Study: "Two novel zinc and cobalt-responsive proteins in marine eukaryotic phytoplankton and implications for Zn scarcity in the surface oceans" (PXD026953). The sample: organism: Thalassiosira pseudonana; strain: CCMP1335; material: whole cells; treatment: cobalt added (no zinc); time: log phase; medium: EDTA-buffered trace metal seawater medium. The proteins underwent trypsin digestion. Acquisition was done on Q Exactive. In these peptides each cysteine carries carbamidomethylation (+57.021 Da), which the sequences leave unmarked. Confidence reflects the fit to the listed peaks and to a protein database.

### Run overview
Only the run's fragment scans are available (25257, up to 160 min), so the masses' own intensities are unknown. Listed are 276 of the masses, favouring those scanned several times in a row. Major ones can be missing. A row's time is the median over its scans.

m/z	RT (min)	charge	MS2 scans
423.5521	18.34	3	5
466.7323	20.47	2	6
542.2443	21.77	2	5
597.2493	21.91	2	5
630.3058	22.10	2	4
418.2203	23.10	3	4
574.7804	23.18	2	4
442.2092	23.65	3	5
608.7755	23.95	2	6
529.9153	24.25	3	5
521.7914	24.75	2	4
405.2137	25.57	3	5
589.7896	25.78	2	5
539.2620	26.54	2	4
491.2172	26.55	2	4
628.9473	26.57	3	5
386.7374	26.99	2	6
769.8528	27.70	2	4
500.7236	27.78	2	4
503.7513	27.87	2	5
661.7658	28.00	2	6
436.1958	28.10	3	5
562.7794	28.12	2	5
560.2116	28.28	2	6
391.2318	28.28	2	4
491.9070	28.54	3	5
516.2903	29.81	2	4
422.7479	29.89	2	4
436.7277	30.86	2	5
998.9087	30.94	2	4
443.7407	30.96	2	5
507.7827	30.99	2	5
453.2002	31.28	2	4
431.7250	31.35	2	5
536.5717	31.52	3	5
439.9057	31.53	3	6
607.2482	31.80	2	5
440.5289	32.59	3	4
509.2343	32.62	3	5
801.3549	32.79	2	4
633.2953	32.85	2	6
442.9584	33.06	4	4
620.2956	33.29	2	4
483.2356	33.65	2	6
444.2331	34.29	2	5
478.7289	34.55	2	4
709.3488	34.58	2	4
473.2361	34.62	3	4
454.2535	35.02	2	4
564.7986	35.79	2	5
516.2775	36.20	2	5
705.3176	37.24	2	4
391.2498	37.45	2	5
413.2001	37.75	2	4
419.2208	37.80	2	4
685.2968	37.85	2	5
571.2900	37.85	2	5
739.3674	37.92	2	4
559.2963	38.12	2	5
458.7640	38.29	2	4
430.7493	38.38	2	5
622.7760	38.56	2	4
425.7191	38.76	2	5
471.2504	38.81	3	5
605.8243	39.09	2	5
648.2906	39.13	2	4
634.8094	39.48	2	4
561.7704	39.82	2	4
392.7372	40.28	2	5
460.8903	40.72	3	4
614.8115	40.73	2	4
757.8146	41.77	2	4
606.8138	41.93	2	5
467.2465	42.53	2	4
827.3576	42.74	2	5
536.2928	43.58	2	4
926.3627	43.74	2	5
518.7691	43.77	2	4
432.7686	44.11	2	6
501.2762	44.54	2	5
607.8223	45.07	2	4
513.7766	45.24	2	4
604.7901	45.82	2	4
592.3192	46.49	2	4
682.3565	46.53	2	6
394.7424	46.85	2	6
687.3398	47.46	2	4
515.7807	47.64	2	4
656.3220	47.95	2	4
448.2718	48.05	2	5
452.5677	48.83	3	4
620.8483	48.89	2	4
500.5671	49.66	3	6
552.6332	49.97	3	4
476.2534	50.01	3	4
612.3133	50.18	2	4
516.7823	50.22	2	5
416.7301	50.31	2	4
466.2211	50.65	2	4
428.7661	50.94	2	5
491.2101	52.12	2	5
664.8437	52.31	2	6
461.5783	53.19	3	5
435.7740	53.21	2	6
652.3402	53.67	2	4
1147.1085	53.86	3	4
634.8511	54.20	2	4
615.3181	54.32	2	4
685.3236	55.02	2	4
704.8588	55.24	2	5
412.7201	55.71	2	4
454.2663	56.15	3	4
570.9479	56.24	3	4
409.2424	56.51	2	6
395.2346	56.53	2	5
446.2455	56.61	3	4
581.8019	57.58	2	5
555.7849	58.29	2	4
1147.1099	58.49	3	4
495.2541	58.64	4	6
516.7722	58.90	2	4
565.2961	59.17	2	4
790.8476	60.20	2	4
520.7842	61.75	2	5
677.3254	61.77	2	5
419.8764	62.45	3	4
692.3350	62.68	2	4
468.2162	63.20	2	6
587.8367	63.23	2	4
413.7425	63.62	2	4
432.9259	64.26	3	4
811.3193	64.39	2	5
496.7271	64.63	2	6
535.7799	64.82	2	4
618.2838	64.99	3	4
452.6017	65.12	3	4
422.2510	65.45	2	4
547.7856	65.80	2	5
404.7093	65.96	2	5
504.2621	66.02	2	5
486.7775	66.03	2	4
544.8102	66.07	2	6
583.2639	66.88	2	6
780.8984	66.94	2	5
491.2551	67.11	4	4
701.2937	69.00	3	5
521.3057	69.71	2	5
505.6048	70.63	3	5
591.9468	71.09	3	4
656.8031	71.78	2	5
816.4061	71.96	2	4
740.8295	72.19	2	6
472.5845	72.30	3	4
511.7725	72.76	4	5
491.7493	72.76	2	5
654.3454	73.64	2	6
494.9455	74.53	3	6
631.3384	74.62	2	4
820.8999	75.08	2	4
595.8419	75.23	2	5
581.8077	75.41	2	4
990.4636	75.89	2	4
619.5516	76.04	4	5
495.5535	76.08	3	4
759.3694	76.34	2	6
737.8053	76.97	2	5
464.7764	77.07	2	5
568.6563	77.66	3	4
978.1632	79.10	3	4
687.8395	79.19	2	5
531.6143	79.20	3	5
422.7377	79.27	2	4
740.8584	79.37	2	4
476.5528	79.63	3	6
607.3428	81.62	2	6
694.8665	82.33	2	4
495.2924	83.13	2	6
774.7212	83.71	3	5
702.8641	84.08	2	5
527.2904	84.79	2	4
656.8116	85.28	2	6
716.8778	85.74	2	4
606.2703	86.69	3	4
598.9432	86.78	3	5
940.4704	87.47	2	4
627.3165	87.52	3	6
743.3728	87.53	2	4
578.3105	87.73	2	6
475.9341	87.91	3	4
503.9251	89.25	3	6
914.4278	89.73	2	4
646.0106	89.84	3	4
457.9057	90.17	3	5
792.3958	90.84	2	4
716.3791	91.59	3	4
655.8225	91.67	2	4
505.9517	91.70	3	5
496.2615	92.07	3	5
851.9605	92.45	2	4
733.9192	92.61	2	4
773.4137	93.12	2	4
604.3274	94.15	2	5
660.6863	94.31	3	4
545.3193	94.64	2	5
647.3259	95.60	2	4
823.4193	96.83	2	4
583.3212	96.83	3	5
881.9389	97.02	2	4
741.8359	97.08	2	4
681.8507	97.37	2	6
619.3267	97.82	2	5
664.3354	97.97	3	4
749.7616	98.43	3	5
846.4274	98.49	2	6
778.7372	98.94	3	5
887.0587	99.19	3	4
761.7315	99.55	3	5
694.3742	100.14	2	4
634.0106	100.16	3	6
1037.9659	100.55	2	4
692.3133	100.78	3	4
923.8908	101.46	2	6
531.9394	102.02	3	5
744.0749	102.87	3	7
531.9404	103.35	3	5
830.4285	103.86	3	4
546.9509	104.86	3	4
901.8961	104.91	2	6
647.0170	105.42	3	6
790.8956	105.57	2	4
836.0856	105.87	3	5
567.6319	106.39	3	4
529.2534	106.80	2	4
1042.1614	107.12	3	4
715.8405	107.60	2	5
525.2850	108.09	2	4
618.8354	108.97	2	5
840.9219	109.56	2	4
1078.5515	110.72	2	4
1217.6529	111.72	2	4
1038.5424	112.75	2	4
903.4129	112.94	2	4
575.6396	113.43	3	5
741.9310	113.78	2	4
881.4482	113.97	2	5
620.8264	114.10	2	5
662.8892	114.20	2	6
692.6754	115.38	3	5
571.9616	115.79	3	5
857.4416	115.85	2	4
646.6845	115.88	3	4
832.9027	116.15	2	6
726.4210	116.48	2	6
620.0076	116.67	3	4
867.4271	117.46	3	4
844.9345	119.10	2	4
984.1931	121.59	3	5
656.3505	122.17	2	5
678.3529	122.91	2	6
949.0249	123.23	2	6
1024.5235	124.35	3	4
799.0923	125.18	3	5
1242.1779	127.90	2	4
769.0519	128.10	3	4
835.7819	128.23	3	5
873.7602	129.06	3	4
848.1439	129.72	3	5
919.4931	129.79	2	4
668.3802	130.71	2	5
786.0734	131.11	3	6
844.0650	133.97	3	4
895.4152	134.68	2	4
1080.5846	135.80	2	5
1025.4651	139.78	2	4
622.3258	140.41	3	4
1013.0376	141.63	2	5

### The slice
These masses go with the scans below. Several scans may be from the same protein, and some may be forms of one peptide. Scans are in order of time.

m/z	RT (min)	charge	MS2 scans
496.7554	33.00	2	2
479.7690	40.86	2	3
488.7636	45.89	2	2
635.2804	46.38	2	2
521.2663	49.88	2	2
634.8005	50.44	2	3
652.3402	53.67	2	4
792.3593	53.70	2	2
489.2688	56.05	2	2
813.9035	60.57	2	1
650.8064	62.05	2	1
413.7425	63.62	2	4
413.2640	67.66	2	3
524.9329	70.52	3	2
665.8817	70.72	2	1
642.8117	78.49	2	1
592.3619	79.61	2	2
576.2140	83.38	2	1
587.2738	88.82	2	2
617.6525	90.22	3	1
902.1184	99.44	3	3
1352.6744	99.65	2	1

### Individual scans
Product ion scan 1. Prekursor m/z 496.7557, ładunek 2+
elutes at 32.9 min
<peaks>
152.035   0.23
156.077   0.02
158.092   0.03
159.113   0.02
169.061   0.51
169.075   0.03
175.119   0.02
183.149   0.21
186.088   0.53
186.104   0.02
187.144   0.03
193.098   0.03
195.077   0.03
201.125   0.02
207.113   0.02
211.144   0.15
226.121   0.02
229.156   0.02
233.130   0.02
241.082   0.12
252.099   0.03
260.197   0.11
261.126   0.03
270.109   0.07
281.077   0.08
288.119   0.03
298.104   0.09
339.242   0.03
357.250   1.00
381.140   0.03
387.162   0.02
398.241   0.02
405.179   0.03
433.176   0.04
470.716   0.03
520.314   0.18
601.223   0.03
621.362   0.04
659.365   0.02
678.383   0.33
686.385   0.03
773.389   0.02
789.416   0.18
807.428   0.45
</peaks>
Identified fragments: 260.197 [y2] | 357.250 [y3] | 520.314 [y4] | 621.362 [y5] | 678.383 [y6] | 807.428 [y7] | 186.088 [b2] | 339.242 [y3-H2O] | 789.416 [y7-H2O] | 169.061 [b2-NH3] | 298.104 [b3-NH3] | 158.092 [a2] | 183.149 [int. PI-CO] | 211.144 [int. PI] | 233.130 [int. YP-CO] | 261.126 [int. YP] | 270.109 [int. EGT-H2O] | 288.119 [int. EGT]
Proposed peptide: GQEGTYPIK (prob. 99%)
Protein: Protein translocase complex subunit (SEC61-1, B5YLQ8, Thalassiosira pseudonana)

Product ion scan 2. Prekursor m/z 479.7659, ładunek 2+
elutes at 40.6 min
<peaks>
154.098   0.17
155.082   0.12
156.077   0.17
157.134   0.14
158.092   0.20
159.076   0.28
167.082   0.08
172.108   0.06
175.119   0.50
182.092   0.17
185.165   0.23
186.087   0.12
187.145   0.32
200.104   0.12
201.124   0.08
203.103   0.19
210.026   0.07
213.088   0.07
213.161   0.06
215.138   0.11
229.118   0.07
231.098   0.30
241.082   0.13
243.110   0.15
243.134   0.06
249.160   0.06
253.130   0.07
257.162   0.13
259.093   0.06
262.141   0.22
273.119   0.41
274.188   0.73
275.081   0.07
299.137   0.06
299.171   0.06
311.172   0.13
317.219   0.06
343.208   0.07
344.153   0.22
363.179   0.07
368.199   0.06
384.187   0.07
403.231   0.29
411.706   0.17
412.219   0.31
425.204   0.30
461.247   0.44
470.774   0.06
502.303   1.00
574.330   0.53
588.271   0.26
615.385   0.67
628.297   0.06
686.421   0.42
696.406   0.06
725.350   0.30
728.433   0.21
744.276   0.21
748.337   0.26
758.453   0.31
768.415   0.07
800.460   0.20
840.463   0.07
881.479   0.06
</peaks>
Identified fragments: 175.119 [y1] | 274.188 [y2] | 403.231 [y3] | 502.303 [y4] | 615.385 [y5] | 686.421 [y6] | 800.460 [y7] | 159.076 [b2] | 273.119 [b3] | 344.153 [b4] | 158.092 [y1-NH3] | 257.162 [y2-NH3] | 840.463 [y8-NH3] | 185.165 [int. IV-CO] | 186.087 [int. NA] | 201.124 [int. VE-CO] | 213.161 [int. IV] | 229.118 [int. VE] | 243.110 [int. GNA] | 299.171 [int. NAI]
Proposed peptide: TGNAIVEVR (prob. 90%)
Protein: Prohibitin (THAPSDRAFT_26224, B8C0Q3, Thalassiosira pseudonana)

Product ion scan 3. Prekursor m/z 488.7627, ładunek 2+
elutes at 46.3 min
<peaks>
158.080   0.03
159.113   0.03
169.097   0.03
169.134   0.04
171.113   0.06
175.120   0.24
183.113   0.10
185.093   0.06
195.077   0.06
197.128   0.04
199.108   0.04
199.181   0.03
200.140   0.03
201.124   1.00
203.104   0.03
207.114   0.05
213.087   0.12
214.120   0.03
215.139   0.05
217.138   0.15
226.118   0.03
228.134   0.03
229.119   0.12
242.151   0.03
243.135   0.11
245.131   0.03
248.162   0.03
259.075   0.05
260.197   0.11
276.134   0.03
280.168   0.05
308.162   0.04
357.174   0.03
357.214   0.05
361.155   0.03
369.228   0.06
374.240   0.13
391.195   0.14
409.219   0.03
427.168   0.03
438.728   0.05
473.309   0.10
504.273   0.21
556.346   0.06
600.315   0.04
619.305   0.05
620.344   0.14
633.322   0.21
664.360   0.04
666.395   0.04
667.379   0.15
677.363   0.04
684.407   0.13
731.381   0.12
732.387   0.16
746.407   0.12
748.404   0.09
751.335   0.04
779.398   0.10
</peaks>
Identified fragments: 260.197 [y2] | 374.240 [y3] | 473.309 [y4] | 620.344 [y5] | 748.404 [y6] | 229.119 [b2] | 357.174 [b3] | 357.214 [y3-NH3] | 556.346 [y5-CH4SO] | 684.407 [y6-CH4SO] | 731.381 [y6-NH3] | 201.124 [a2] | 361.155 [int. M[Oxidation]VN]
Proposed peptide: DLQM[Oxidation]VNIK (prob. 90%)
Protein: Prohibitin (THAPSDRAFT_26224, B8C0Q3, Thalassiosira pseudonana)

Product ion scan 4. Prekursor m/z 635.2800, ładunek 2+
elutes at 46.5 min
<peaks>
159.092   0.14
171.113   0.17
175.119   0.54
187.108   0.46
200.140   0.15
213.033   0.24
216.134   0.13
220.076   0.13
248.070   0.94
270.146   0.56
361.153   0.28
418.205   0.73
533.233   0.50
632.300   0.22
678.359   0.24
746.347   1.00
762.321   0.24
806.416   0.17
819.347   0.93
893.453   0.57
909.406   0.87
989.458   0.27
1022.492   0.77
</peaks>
Identified fragments: 175.119 [y1] | 418.205 [y4] | 533.233 [y5] | 632.300 [y6] | 746.347 [y7] | 909.406 [y8] | 1022.492 [y9] | 248.070 [b2] | 361.153 [b3] | 220.076 [a2]
Proposed peptide: SCLYNVDGGER (prob. 99%)
Protein: Prohibitin (THAPSDRAFT_26224, B8C0Q3, Thalassiosira pseudonana)

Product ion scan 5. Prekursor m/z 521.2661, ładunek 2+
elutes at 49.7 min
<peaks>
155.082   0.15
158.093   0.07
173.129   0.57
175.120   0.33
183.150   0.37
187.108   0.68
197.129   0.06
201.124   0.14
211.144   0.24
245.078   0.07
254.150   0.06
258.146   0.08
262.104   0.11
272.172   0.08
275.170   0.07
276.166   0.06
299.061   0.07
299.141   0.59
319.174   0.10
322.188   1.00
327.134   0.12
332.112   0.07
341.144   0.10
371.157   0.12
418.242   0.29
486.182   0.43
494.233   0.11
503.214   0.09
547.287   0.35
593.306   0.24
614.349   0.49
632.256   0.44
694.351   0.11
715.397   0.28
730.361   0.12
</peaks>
Identified fragments: none
Proposed peptide: unassigned

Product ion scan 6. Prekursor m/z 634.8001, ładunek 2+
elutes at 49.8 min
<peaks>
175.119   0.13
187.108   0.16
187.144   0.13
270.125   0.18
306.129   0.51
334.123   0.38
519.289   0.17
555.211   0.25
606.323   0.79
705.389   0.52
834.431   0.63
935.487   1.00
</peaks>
Identified fragments: 175.119 [y1] | 519.289 [y5] | 606.323 [y6] | 705.389 [y7] | 834.431 [y8] | 935.487 [y9] | 334.123 [b2] | 270.125 [b2-CH4SO] | 306.129 [a2] | 187.108 [int. VS]
Proposed peptide: M[Oxidation]WTEVSGTSVR (prob. 99%)
Protein: a variant or close relative of Protein translocase complex subunit (SEC61-1, B5YLQ8, Thalassiosira pseudonana)

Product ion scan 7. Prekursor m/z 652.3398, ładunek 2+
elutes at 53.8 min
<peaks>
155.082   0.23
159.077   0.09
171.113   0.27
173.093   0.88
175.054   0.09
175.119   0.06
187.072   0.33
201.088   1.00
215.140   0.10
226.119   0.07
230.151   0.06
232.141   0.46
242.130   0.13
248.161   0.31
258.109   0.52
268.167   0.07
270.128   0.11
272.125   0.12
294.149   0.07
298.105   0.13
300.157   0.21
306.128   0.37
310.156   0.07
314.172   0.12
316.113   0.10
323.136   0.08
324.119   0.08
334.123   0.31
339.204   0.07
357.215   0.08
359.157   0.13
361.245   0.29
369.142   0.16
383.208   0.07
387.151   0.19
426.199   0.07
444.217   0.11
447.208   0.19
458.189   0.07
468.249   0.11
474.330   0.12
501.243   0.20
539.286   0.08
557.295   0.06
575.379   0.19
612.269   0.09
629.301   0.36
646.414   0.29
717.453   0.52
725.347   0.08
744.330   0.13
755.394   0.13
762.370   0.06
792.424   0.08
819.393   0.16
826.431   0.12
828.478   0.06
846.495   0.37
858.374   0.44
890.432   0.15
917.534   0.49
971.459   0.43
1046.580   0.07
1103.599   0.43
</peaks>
Identified fragments: 248.161 [y2] | 361.245 [y3] | 474.330 [y4] | 575.379 [y5] | 646.414 [y6] | 717.453 [y7] | 846.495 [y8] | 917.534 [y9] | 1046.580 [y10] | 1103.599 [y11] | 201.088 [b2] | 258.109 [b3] | 387.151 [b4] | 458.189 [b5] | 230.151 [y2-H2O] | 828.478 [y8-H2O] | 369.142 [b4-H2O] | 173.093 [a2] | 359.157 [a4] | 159.077 [int. EG-CO] | 187.072 [int. EG] | 215.140 [int. TI] | 272.125 [int. AEA] | 298.105 [int. EGE-H2O] | 316.113 [int. EGE] | 357.215 [int. AATI]
Proposed peptide: AEGEAEAATIITK (prob. 99%)
Protein: Prohibitin (THAPSDRAFT_26224, B8C0Q3, Thalassiosira pseudonana)

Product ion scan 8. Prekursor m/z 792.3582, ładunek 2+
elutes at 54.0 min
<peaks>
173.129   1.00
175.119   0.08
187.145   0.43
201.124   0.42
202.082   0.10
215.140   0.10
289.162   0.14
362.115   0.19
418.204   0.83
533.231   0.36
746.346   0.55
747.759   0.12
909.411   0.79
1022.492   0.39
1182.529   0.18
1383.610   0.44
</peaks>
Compared with scan 4, the neutral mass is about 314.16 Da heavier. Shared peaks include scan 4's y1, y4, y5, y7, y8 and y9.
Identified fragments: 175.119 [y1] | 418.204 [y4] | 533.231 [y5] | 746.346 [y7] | 909.411 [y8] | 1022.492 [y9] | 1182.529 [y10] | 1383.610 [y12] | 201.124 [b2] | 173.129 [a2] | 202.082 [int. NS] | 362.115 [int. NSC]
Proposed peptide: TVNSCLYNVDGGER (prob. 99%)
Protein: Prohibitin (THAPSDRAFT_26224, B8C0Q3, Thalassiosira pseudonana)

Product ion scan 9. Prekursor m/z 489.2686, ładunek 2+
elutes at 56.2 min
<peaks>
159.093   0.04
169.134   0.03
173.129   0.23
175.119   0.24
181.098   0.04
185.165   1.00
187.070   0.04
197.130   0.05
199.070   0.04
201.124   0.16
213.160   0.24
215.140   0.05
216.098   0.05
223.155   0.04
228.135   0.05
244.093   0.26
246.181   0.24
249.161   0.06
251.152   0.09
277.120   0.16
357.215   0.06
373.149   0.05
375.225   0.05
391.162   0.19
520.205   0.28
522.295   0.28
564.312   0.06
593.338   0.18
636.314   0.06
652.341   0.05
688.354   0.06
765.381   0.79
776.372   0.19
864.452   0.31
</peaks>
Identified fragments: 246.181 [y2] | 375.225 [y3] | 522.295 [y4] | 765.381 [y6] | 864.452 [y7] | 213.160 [b2] | 357.215 [y3-H2O] | 185.165 [a2] | 216.098 [int. NE-CO] | 244.093 [int. NE] | 277.120 [int. EF] | 373.149 [int. NEF-H2O] | 391.162 [int. NEF] | 520.205 [int. NEFE]
Proposed peptide: IVNEFEVK (prob. 90%)
Protein: Plastid lipid-associated protein/fibrillin conserved domain-containing protein (THAPSDRAFT_5967, B8C567, Thalassiosira pseudonana)

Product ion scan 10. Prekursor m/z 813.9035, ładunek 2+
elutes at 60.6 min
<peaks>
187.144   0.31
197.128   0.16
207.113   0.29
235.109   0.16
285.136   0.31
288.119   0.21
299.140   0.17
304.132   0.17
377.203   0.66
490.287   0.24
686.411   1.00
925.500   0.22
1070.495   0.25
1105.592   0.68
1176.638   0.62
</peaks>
Identified fragments: 377.203 [y3] | 490.287 [y4] | 686.411 [y6] | 1105.592 [y9] | 1176.638 [y10] | 235.109 [b2] | 925.500 [y8-NH3] | 304.132 [b3-H2O] | 207.113 [a2] | 197.128 [int. PV] | 288.119 [int. SEA]
Proposed peptide: FSSEAYQQPVLTEK (prob. 90%)
Protein: ERD4-related membrane protein (THAPSDRAFT_22168, B8C1D9, Thalassiosira pseudonana)

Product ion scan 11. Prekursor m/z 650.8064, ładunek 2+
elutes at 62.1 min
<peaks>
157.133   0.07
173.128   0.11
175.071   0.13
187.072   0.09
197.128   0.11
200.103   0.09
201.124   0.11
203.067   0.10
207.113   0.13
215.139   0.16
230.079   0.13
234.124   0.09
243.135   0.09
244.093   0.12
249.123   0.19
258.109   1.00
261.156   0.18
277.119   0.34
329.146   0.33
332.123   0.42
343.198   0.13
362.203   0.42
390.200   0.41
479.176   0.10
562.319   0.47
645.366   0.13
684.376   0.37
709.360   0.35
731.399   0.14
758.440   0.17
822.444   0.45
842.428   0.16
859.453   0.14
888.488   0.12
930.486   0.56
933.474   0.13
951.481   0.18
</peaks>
Identified fragments: 261.156 [y2] | 362.203 [y3] | 562.319 [y5] | 709.360 [y6] | 822.444 [y7] | 951.481 [y8] | 203.067 [b2] | 479.176 [b4] | 758.440 [y7-CH4SO] | 933.474 [y8-H2O] | 332.123 [b3-H2O] | 175.071 [a2] | 390.200 [int. FEL]
Proposed peptide: DSFELM[Oxidation]TVTNK (prob. 99%)
Protein: Uncharacterized protein (THAPSDRAFT_22583, B8C1Y6, Thalassiosira pseudonana)

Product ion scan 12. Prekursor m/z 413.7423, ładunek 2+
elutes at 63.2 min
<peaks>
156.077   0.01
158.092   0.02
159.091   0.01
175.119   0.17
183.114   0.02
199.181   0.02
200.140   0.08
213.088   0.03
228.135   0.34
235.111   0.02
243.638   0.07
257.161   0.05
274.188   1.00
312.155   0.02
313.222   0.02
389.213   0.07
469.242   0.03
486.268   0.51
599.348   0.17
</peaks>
Identified fragments: 175.119 [y1] | 274.188 [y2] | 389.213 [y3] | 486.268 [y4] | 243.638 [y4²⁺] | 599.348 [y5] | 228.135 [b3] | 158.092 [y1-NH3] | 257.161 [y2-NH3] | 469.242 [y4-NH3] | 200.140 [a3] | 213.088 [int. PD] | 312.155 [int. PDV]
Proposed peptide: GGILPDVR (prob. 99%)
Protein: Prohibitin (THAPSDRAFT_26224, B8C0Q3, Thalassiosira pseudonana)

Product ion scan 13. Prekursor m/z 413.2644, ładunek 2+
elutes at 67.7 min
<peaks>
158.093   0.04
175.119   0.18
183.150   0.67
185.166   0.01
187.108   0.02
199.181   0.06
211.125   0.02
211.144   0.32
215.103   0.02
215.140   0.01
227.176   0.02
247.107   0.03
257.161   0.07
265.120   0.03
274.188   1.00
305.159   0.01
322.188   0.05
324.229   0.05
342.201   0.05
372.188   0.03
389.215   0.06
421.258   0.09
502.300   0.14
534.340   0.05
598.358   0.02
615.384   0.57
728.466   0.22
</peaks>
Identified fragments: 175.119 [y1] | 274.188 [y2] | 389.215 [y3] | 502.300 [y4] | 615.384 [y5] | 728.466 [y6] | 211.144 [b2] | 324.229 [b3] | 158.093 [y1-NH3] | 257.161 [y2-NH3] | 372.188 [y3-NH3] | 598.358 [y5-NH3] | 183.150 [a2] | 187.108 [int. DV-CO] | 199.181 [int. II-CO] | 215.103 [int. DV] | 227.176 [int. II] | 342.201 [int. IID]
Proposed peptide: PIIIDVR (prob. 65%); alternatively PIILDVR (prob. 35%)
Mass alone cannot separate the I and L versions.
Protein: Prohibitin (THAPSDRAFT_26224, B8C0Q3, Thalassiosira pseudonana)

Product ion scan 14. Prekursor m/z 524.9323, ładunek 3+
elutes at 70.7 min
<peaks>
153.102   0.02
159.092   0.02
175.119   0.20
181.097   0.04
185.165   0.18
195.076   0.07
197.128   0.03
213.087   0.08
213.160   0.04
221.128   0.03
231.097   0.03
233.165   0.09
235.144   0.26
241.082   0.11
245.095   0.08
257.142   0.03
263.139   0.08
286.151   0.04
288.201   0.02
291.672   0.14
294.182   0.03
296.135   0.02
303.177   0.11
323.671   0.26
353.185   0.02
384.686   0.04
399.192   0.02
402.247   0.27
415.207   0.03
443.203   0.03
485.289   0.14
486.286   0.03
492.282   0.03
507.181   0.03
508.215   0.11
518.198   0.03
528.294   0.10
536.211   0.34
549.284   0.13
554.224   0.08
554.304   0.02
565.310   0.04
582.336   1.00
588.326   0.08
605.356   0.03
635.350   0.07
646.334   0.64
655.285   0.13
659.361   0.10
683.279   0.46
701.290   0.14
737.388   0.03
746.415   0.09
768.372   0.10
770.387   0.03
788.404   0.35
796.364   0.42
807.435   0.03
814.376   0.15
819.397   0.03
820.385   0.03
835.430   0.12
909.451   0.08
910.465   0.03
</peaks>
Identified fragments: 175.119 [y1] | 303.177 [y2] | 402.247 [y3] | 549.284 [y4] | 646.334 [y5] | 323.671 [y5²⁺] | 554.224 [b5] | 701.290 [b6] | 814.376 [b7] | 286.151 [y2-NH3] | 582.336 [y5-CH4SO] | 291.672 [y5-CH4SO²⁺] | 241.082 [b2-H2O] | 536.211 [b5-H2O] | 683.279 [b6-H2O] | 796.364 [b7-H2O] | 909.451 [b8-H2O] | 231.097 [a2] | 245.095 [int. PM[Oxidation]] | 296.135 [int. GTH] | 443.203 [int. GTHF]
Proposed peptide: EEGTHFIIPM[Oxidation]VQR (prob. 99%)
Protein: Prohibitin (THAPSDRAFT_26224, B8C0Q3, Thalassiosira pseudonana)

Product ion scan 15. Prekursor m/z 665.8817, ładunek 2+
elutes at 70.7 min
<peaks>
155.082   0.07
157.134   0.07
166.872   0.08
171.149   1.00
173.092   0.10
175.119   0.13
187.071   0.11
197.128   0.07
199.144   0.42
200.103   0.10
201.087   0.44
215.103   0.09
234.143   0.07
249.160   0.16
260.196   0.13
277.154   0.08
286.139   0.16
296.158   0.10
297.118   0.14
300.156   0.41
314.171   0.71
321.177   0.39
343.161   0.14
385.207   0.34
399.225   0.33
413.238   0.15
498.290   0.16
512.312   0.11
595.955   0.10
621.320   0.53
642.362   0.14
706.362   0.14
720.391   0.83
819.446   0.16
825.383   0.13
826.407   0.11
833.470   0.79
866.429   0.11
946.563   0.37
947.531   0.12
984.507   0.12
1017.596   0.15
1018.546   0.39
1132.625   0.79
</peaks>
Identified fragments: 234.143 [y2] | 321.177 [y3] | 621.320 [y6] | 720.391 [y7] | 833.470 [y8] | 946.563 [y9] | 1017.596 [y10] | 1132.625 [y11] | 199.144 [b2] | 314.171 [b3] | 385.207 [b4] | 498.290 [b5] | 296.158 [b3-H2O] | 171.149 [a2] | 187.071 [int. DA] | 215.103 [int. VD] | 286.139 [int. VDA] | 300.156 [int. DAL] | 399.225 [int. VDAL] | 413.238 [int. DALI]
Proposed peptide: VVDALIVNSVSSK (prob. 99%)
Protein: Uncharacterized protein (THAPS_23509, B5YN98, Thalassiosira pseudonana)

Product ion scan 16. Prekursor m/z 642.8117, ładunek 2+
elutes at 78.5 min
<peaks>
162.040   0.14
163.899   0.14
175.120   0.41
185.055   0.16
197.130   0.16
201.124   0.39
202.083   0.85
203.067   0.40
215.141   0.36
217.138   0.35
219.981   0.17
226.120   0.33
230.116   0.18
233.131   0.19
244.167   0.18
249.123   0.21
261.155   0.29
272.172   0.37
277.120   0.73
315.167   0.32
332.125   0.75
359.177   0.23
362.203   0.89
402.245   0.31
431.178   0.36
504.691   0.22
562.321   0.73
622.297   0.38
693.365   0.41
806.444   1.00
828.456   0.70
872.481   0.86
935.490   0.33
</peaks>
Compared with scan 11, this peptide measures about 15.99 Da lighter. The peaks in common include that scan's b2, y2, y3 and y5. Moved by the same mass: scan 11's y6 to 693.365, y7 to 806.444, y8 to 935.490.
Identified fragments: 261.155 [y2] | 362.203 [y3] | 562.321 [y5] | 693.365 [y6] | 806.444 [y7] | 935.490 [y8] | 203.067 [b2] | 185.055 [b2-H2O] | 332.125 [b3-H2O] | 315.167 [int. VTN]
Proposed peptide: DSFELMTVTNK (prob. 99%)
Protein: Uncharacterized protein (THAPSDRAFT_22583, B8C1Y6, Thalassiosira pseudonana)

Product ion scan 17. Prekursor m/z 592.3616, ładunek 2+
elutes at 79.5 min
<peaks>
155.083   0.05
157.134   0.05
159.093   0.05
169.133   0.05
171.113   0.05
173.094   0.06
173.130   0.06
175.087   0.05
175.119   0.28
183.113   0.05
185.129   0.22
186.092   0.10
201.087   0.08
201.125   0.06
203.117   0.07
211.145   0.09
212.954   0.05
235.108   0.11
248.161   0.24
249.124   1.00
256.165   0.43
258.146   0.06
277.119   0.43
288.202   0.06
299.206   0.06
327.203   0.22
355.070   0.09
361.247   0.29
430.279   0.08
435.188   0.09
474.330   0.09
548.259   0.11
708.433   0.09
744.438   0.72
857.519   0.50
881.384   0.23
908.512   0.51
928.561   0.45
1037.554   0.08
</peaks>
Identified fragments: 175.119 [y1] | 430.279 [y4] | 744.438 [y7] | 857.519 [y8] | 928.561 [y9] | 256.165 [b3] | 327.203 [b4] | 299.206 [a4]
Proposed peptide: AALAISNIGVVR (prob. 90%)
Protein: Plastid lipid-associated protein/fibrillin conserved domain-containing protein (THAPSDRAFT_5967, B8C567, Thalassiosira pseudonana)

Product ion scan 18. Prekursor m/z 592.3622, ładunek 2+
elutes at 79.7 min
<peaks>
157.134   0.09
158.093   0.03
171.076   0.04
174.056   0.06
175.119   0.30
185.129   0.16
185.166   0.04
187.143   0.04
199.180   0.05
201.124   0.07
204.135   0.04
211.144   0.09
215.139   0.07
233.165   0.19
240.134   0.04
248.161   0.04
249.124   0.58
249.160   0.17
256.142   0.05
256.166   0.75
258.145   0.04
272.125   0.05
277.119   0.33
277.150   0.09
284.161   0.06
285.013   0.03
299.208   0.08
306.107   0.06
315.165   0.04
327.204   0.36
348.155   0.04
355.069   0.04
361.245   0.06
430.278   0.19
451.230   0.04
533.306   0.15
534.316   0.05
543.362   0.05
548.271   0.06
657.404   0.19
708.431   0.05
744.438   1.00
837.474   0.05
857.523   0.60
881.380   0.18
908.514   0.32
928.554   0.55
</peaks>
Same precursor as scan 17 and at about the same time. Recurring here: that scan's b3, b4, y1, y4, y7, y8 and y9.
Identified fragments: 175.119 [y1] | 430.278 [y4] | 543.362 [y5] | 657.404 [y6] | 744.438 [y7] | 857.523 [y8] | 928.554 [y9] | 256.166 [b3] | 327.204 [b4] | 158.093 [y1-NH3] | 299.208 [a4] | 157.134 [int. AL-CO] | 185.129 [int. AL] | 201.124 [int. IS] | 315.165 [int. ISN]
Proposed peptide: AALAISNIGVVR (prob. 99%)
Protein: Plastid lipid-associated protein/fibrillin conserved domain-containing protein (THAPSDRAFT_5967, B8C567, Thalassiosira pseudonana)

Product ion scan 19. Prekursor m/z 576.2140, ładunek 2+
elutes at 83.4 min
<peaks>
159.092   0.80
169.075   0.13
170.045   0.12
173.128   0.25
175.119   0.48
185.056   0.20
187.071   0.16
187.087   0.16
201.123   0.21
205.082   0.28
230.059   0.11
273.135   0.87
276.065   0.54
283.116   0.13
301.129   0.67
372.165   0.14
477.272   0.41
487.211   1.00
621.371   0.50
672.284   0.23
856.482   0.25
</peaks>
Identified fragments: 205.082 [y2] | 301.129 [b2] | 487.211 [b3] | 672.284 [b5] | 187.071 [y2-H2O] | 283.116 [b2-H2O] | 273.135 [a2] | 276.065 [int. DC] | 372.165 [int. WNA] | 159.092 [immonium W]
Proposed peptide: NWWNADCDA (prob. 65%)
Protein: Uncharacterized protein (THAPSDRAFT_bd1799, B8LE67, Thalassiosira pseudonana), if the peptide is right

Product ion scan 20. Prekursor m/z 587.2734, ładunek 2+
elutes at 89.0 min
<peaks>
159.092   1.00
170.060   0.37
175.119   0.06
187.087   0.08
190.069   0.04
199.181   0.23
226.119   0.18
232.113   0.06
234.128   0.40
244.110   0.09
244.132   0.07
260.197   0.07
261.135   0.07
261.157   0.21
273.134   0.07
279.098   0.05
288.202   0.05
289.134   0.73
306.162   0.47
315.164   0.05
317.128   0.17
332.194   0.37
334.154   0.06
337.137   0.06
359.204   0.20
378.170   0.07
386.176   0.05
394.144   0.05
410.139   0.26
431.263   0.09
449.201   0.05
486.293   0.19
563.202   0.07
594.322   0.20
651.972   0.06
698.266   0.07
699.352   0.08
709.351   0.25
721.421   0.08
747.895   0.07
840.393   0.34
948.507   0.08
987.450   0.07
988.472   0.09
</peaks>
Identified fragments: 261.157 [y2] | 332.194 [y3] | 431.263 [y4] | 594.322 [y5] | 709.351 [y6] | 840.393 [y7] | 987.450 [y8] | 334.154 [b2] | 244.132 [y2-NH3] | 315.164 [y3-NH3] | 306.162 [a2] | 279.098 [int. DY] | 394.144 [int. FMD] | 410.139 [int. MDY] | 449.201 [int. DYVA] | 159.092 [immonium W]
Proposed peptide: WFMDYVANK (prob. 99%)
Protein: Uncharacterized protein (THAPSDRAFT_bd1799, B8LE67, Thalassiosira pseudonana)

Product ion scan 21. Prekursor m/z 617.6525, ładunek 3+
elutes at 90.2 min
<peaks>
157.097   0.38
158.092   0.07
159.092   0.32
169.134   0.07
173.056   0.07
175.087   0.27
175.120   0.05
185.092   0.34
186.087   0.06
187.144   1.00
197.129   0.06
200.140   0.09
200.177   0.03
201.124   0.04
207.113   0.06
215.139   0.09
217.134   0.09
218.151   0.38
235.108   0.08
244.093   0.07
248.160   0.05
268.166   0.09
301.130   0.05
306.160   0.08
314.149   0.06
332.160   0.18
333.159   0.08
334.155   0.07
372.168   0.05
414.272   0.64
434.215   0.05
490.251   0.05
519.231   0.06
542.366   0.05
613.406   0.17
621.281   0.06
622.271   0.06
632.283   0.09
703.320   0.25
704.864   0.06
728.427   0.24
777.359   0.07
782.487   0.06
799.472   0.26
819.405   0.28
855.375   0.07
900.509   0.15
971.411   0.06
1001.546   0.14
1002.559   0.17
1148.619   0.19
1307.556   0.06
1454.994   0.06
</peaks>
Identified fragments: 218.151 [y2] | 414.272 [y4] | 542.366 [y5] | 613.406 [y6] | 728.427 [y7] | 799.472 [y8] | 900.509 [y9] | 1001.546 [y10] | 1148.619 [y11] | 185.092 [b2] | 332.160 [b3] | 632.283 [b5] | 703.320 [b6] | 200.140 [y2-H2O] | 201.124 [y2-NH3] | 314.149 [b3-H2O] | 157.097 [a2] | 158.092 [int. NA-CO] | 169.134 [int. PV-CO] | 186.087 [int. NA] | 197.129 [int. PV] | 268.166 [int. PVA] | 301.130 [int. WN] | 306.160 [int. FW-CO] | 334.155 [int. FW] | 372.168 [int. WNA] | 159.092 [immonium W]
Proposed peptide: SPFWNAFTTADAKPVAK (prob. 99%)
Protein: Uncharacterized protein (THAPSDRAFT_22583, B8C1Y6, Thalassiosira pseudonana)

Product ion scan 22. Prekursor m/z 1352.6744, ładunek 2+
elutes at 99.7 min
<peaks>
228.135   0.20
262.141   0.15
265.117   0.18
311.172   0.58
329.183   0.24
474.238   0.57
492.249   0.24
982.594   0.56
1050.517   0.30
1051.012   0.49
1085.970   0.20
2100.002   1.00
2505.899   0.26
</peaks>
Identified fragments: 262.141 [y2] | 982.594 [y9] | 2100.002 [y24] | 1050.517 [y24²⁺] | 228.135 [b2] | 329.183 [b3] | 492.249 [b4] | 311.172 [b3-H2O] | 474.238 [b4-H2O] | 265.117 [int. TY] | 1051.012 [y24²⁺ 13C]
Proposed peptide: NITYLPGGTSSDGGSGGGGSPGLLLNIDK (prob. 60%)
Protein: Prohibitin (THAPSDRAFT_26224, B8C0Q3, Thalassiosira pseudonana), if the peptide is right

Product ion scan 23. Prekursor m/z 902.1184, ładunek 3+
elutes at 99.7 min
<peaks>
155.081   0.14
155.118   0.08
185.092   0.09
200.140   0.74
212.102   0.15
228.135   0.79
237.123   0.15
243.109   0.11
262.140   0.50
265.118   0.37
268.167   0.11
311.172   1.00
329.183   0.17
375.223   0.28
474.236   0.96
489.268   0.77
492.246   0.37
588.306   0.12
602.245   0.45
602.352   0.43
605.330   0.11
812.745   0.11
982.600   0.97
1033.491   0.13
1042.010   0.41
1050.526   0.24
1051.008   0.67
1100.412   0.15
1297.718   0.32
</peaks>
Identified fragments: 262.140 [y2] | 375.223 [y3] | 489.268 [y4] | 602.352 [y5] | 982.600 [y9] | 1297.718 [y14] | 1050.526 [y24²⁺] | 228.135 [b2] | 329.183 [b3] | 492.246 [b4] | 605.330 [b5] | 1042.010 [y24-NH3²⁺] | 311.172 [b3-H2O] | 474.236 [b4-H2O] | 588.306 [b5-NH3] | 200.140 [a2] | 155.081 [int. PG] | 185.092 [int. SP] | 212.102 [int. PGG] | 237.123 [int. TY-CO] | 265.118 [int. TY] | 268.167 [int. LPG]
Proposed peptide: NITYLPGGTSSDGGSGGGGSPGLLLNIDK (prob. 90%)
Protein: Prohibitin (THAPSDRAFT_26224, B8C0Q3, Thalassiosira pseudonana)

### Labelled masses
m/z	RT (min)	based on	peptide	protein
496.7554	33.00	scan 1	GQEGTYPIK	SEC61-1
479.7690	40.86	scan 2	TGNAIVEVR	Prohibitin (B8C0Q3)
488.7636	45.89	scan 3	DLQM[Oxidation]VNIK	Prohibitin (B8C0Q3)
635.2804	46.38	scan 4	SCLYNVDGGER	Prohibitin (B8C0Q3)
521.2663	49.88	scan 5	not assigned	-
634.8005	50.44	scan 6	M[Oxidation]WTEVSGTSVR	a variant or close relative of SEC61-1
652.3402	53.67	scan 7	AEGEAEAATIITK	Prohibitin (B8C0Q3)
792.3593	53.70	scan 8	TVNSCLYNVDGGER	Prohibitin (B8C0Q3)
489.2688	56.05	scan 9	IVNEFEVK	Plastid lipid-associated protein/fibrillin conserved domain-containing protein (B8C567)
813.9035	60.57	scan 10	FSSEAYQQPVLTEK	ERD4-related membrane protein (B8C1D9)
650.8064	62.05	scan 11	DSFELM[Oxidation]TVTNK	Uncharacterized protein (B8C1Y6)
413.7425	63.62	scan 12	GGILPDVR	Prohibitin (B8C0Q3)
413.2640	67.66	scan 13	PIIIDVR (I or L uncertain)	Prohibitin (B8C0Q3)
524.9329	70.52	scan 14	EEGTHFIIPM[Oxidation]VQR	Prohibitin (B8C0Q3)
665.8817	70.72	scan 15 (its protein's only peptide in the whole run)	VVDALIVNSVSSK	Uncharacterized protein (B5YN98) (rests on one peptide)
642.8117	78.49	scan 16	DSFELMTVTNK	Uncharacterized protein (B8C1Y6)
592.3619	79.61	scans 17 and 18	AALAISNIGVVR	Plastid lipid-associated protein/fibrillin conserved domain-containing protein (B8C567)
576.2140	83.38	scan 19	NWWNADCDA (uncertain)	Uncharacterized protein (B8LE67), if the peptide is right
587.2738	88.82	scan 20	WFMDYVANK	Uncharacterized protein (B8LE67)
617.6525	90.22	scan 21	SPFWNAFTTADAKPVAK	Uncharacterized protein (B8C1Y6)
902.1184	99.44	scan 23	NITYLPGGTSSDGGSGGGGSPGLLLNIDK	Prohibitin (B8C0Q3)
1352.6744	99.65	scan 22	NITYLPGGTSSDGGSGGGGSPGLLLNIDK (uncertain)	Prohibitin (B8C0Q3), if the peptide is right

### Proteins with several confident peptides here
- Scans 1 and 6: 2 peptides of Protein translocase complex subunit (SEC61-1, B5YLQ8, Thalassiosira pseudonana) or of its close relatives.
- Scans 2, 3, 4, 7, 8, 12, 13, 14 and 23: 9 peptides of Prohibitin (THAPSDRAFT_26224, B8C0Q3, Thalassiosira pseudonana). These scans cover residues 21-34, 43-70, 84-91, 214-226, 231-239 and 256-284 of its 284 residues. Scan 22 may belong here too.
- Scans 9, 17 and 18: 2 peptides of Plastid lipid-associated protein/fibrillin conserved domain-containing protein (THAPSDRAFT_5967, B8C567, Thalassiosira pseudonana). These scans cover residues 208-219 and 228-235 of its 389 residues.
- Scans 11, 16 and 21: 2 peptides of Uncharacterized protein (THAPSDRAFT_22583, B8C1Y6, Thalassiosira pseudonana). These scans cover residues 50-66 and 128-138 of its 250 residues.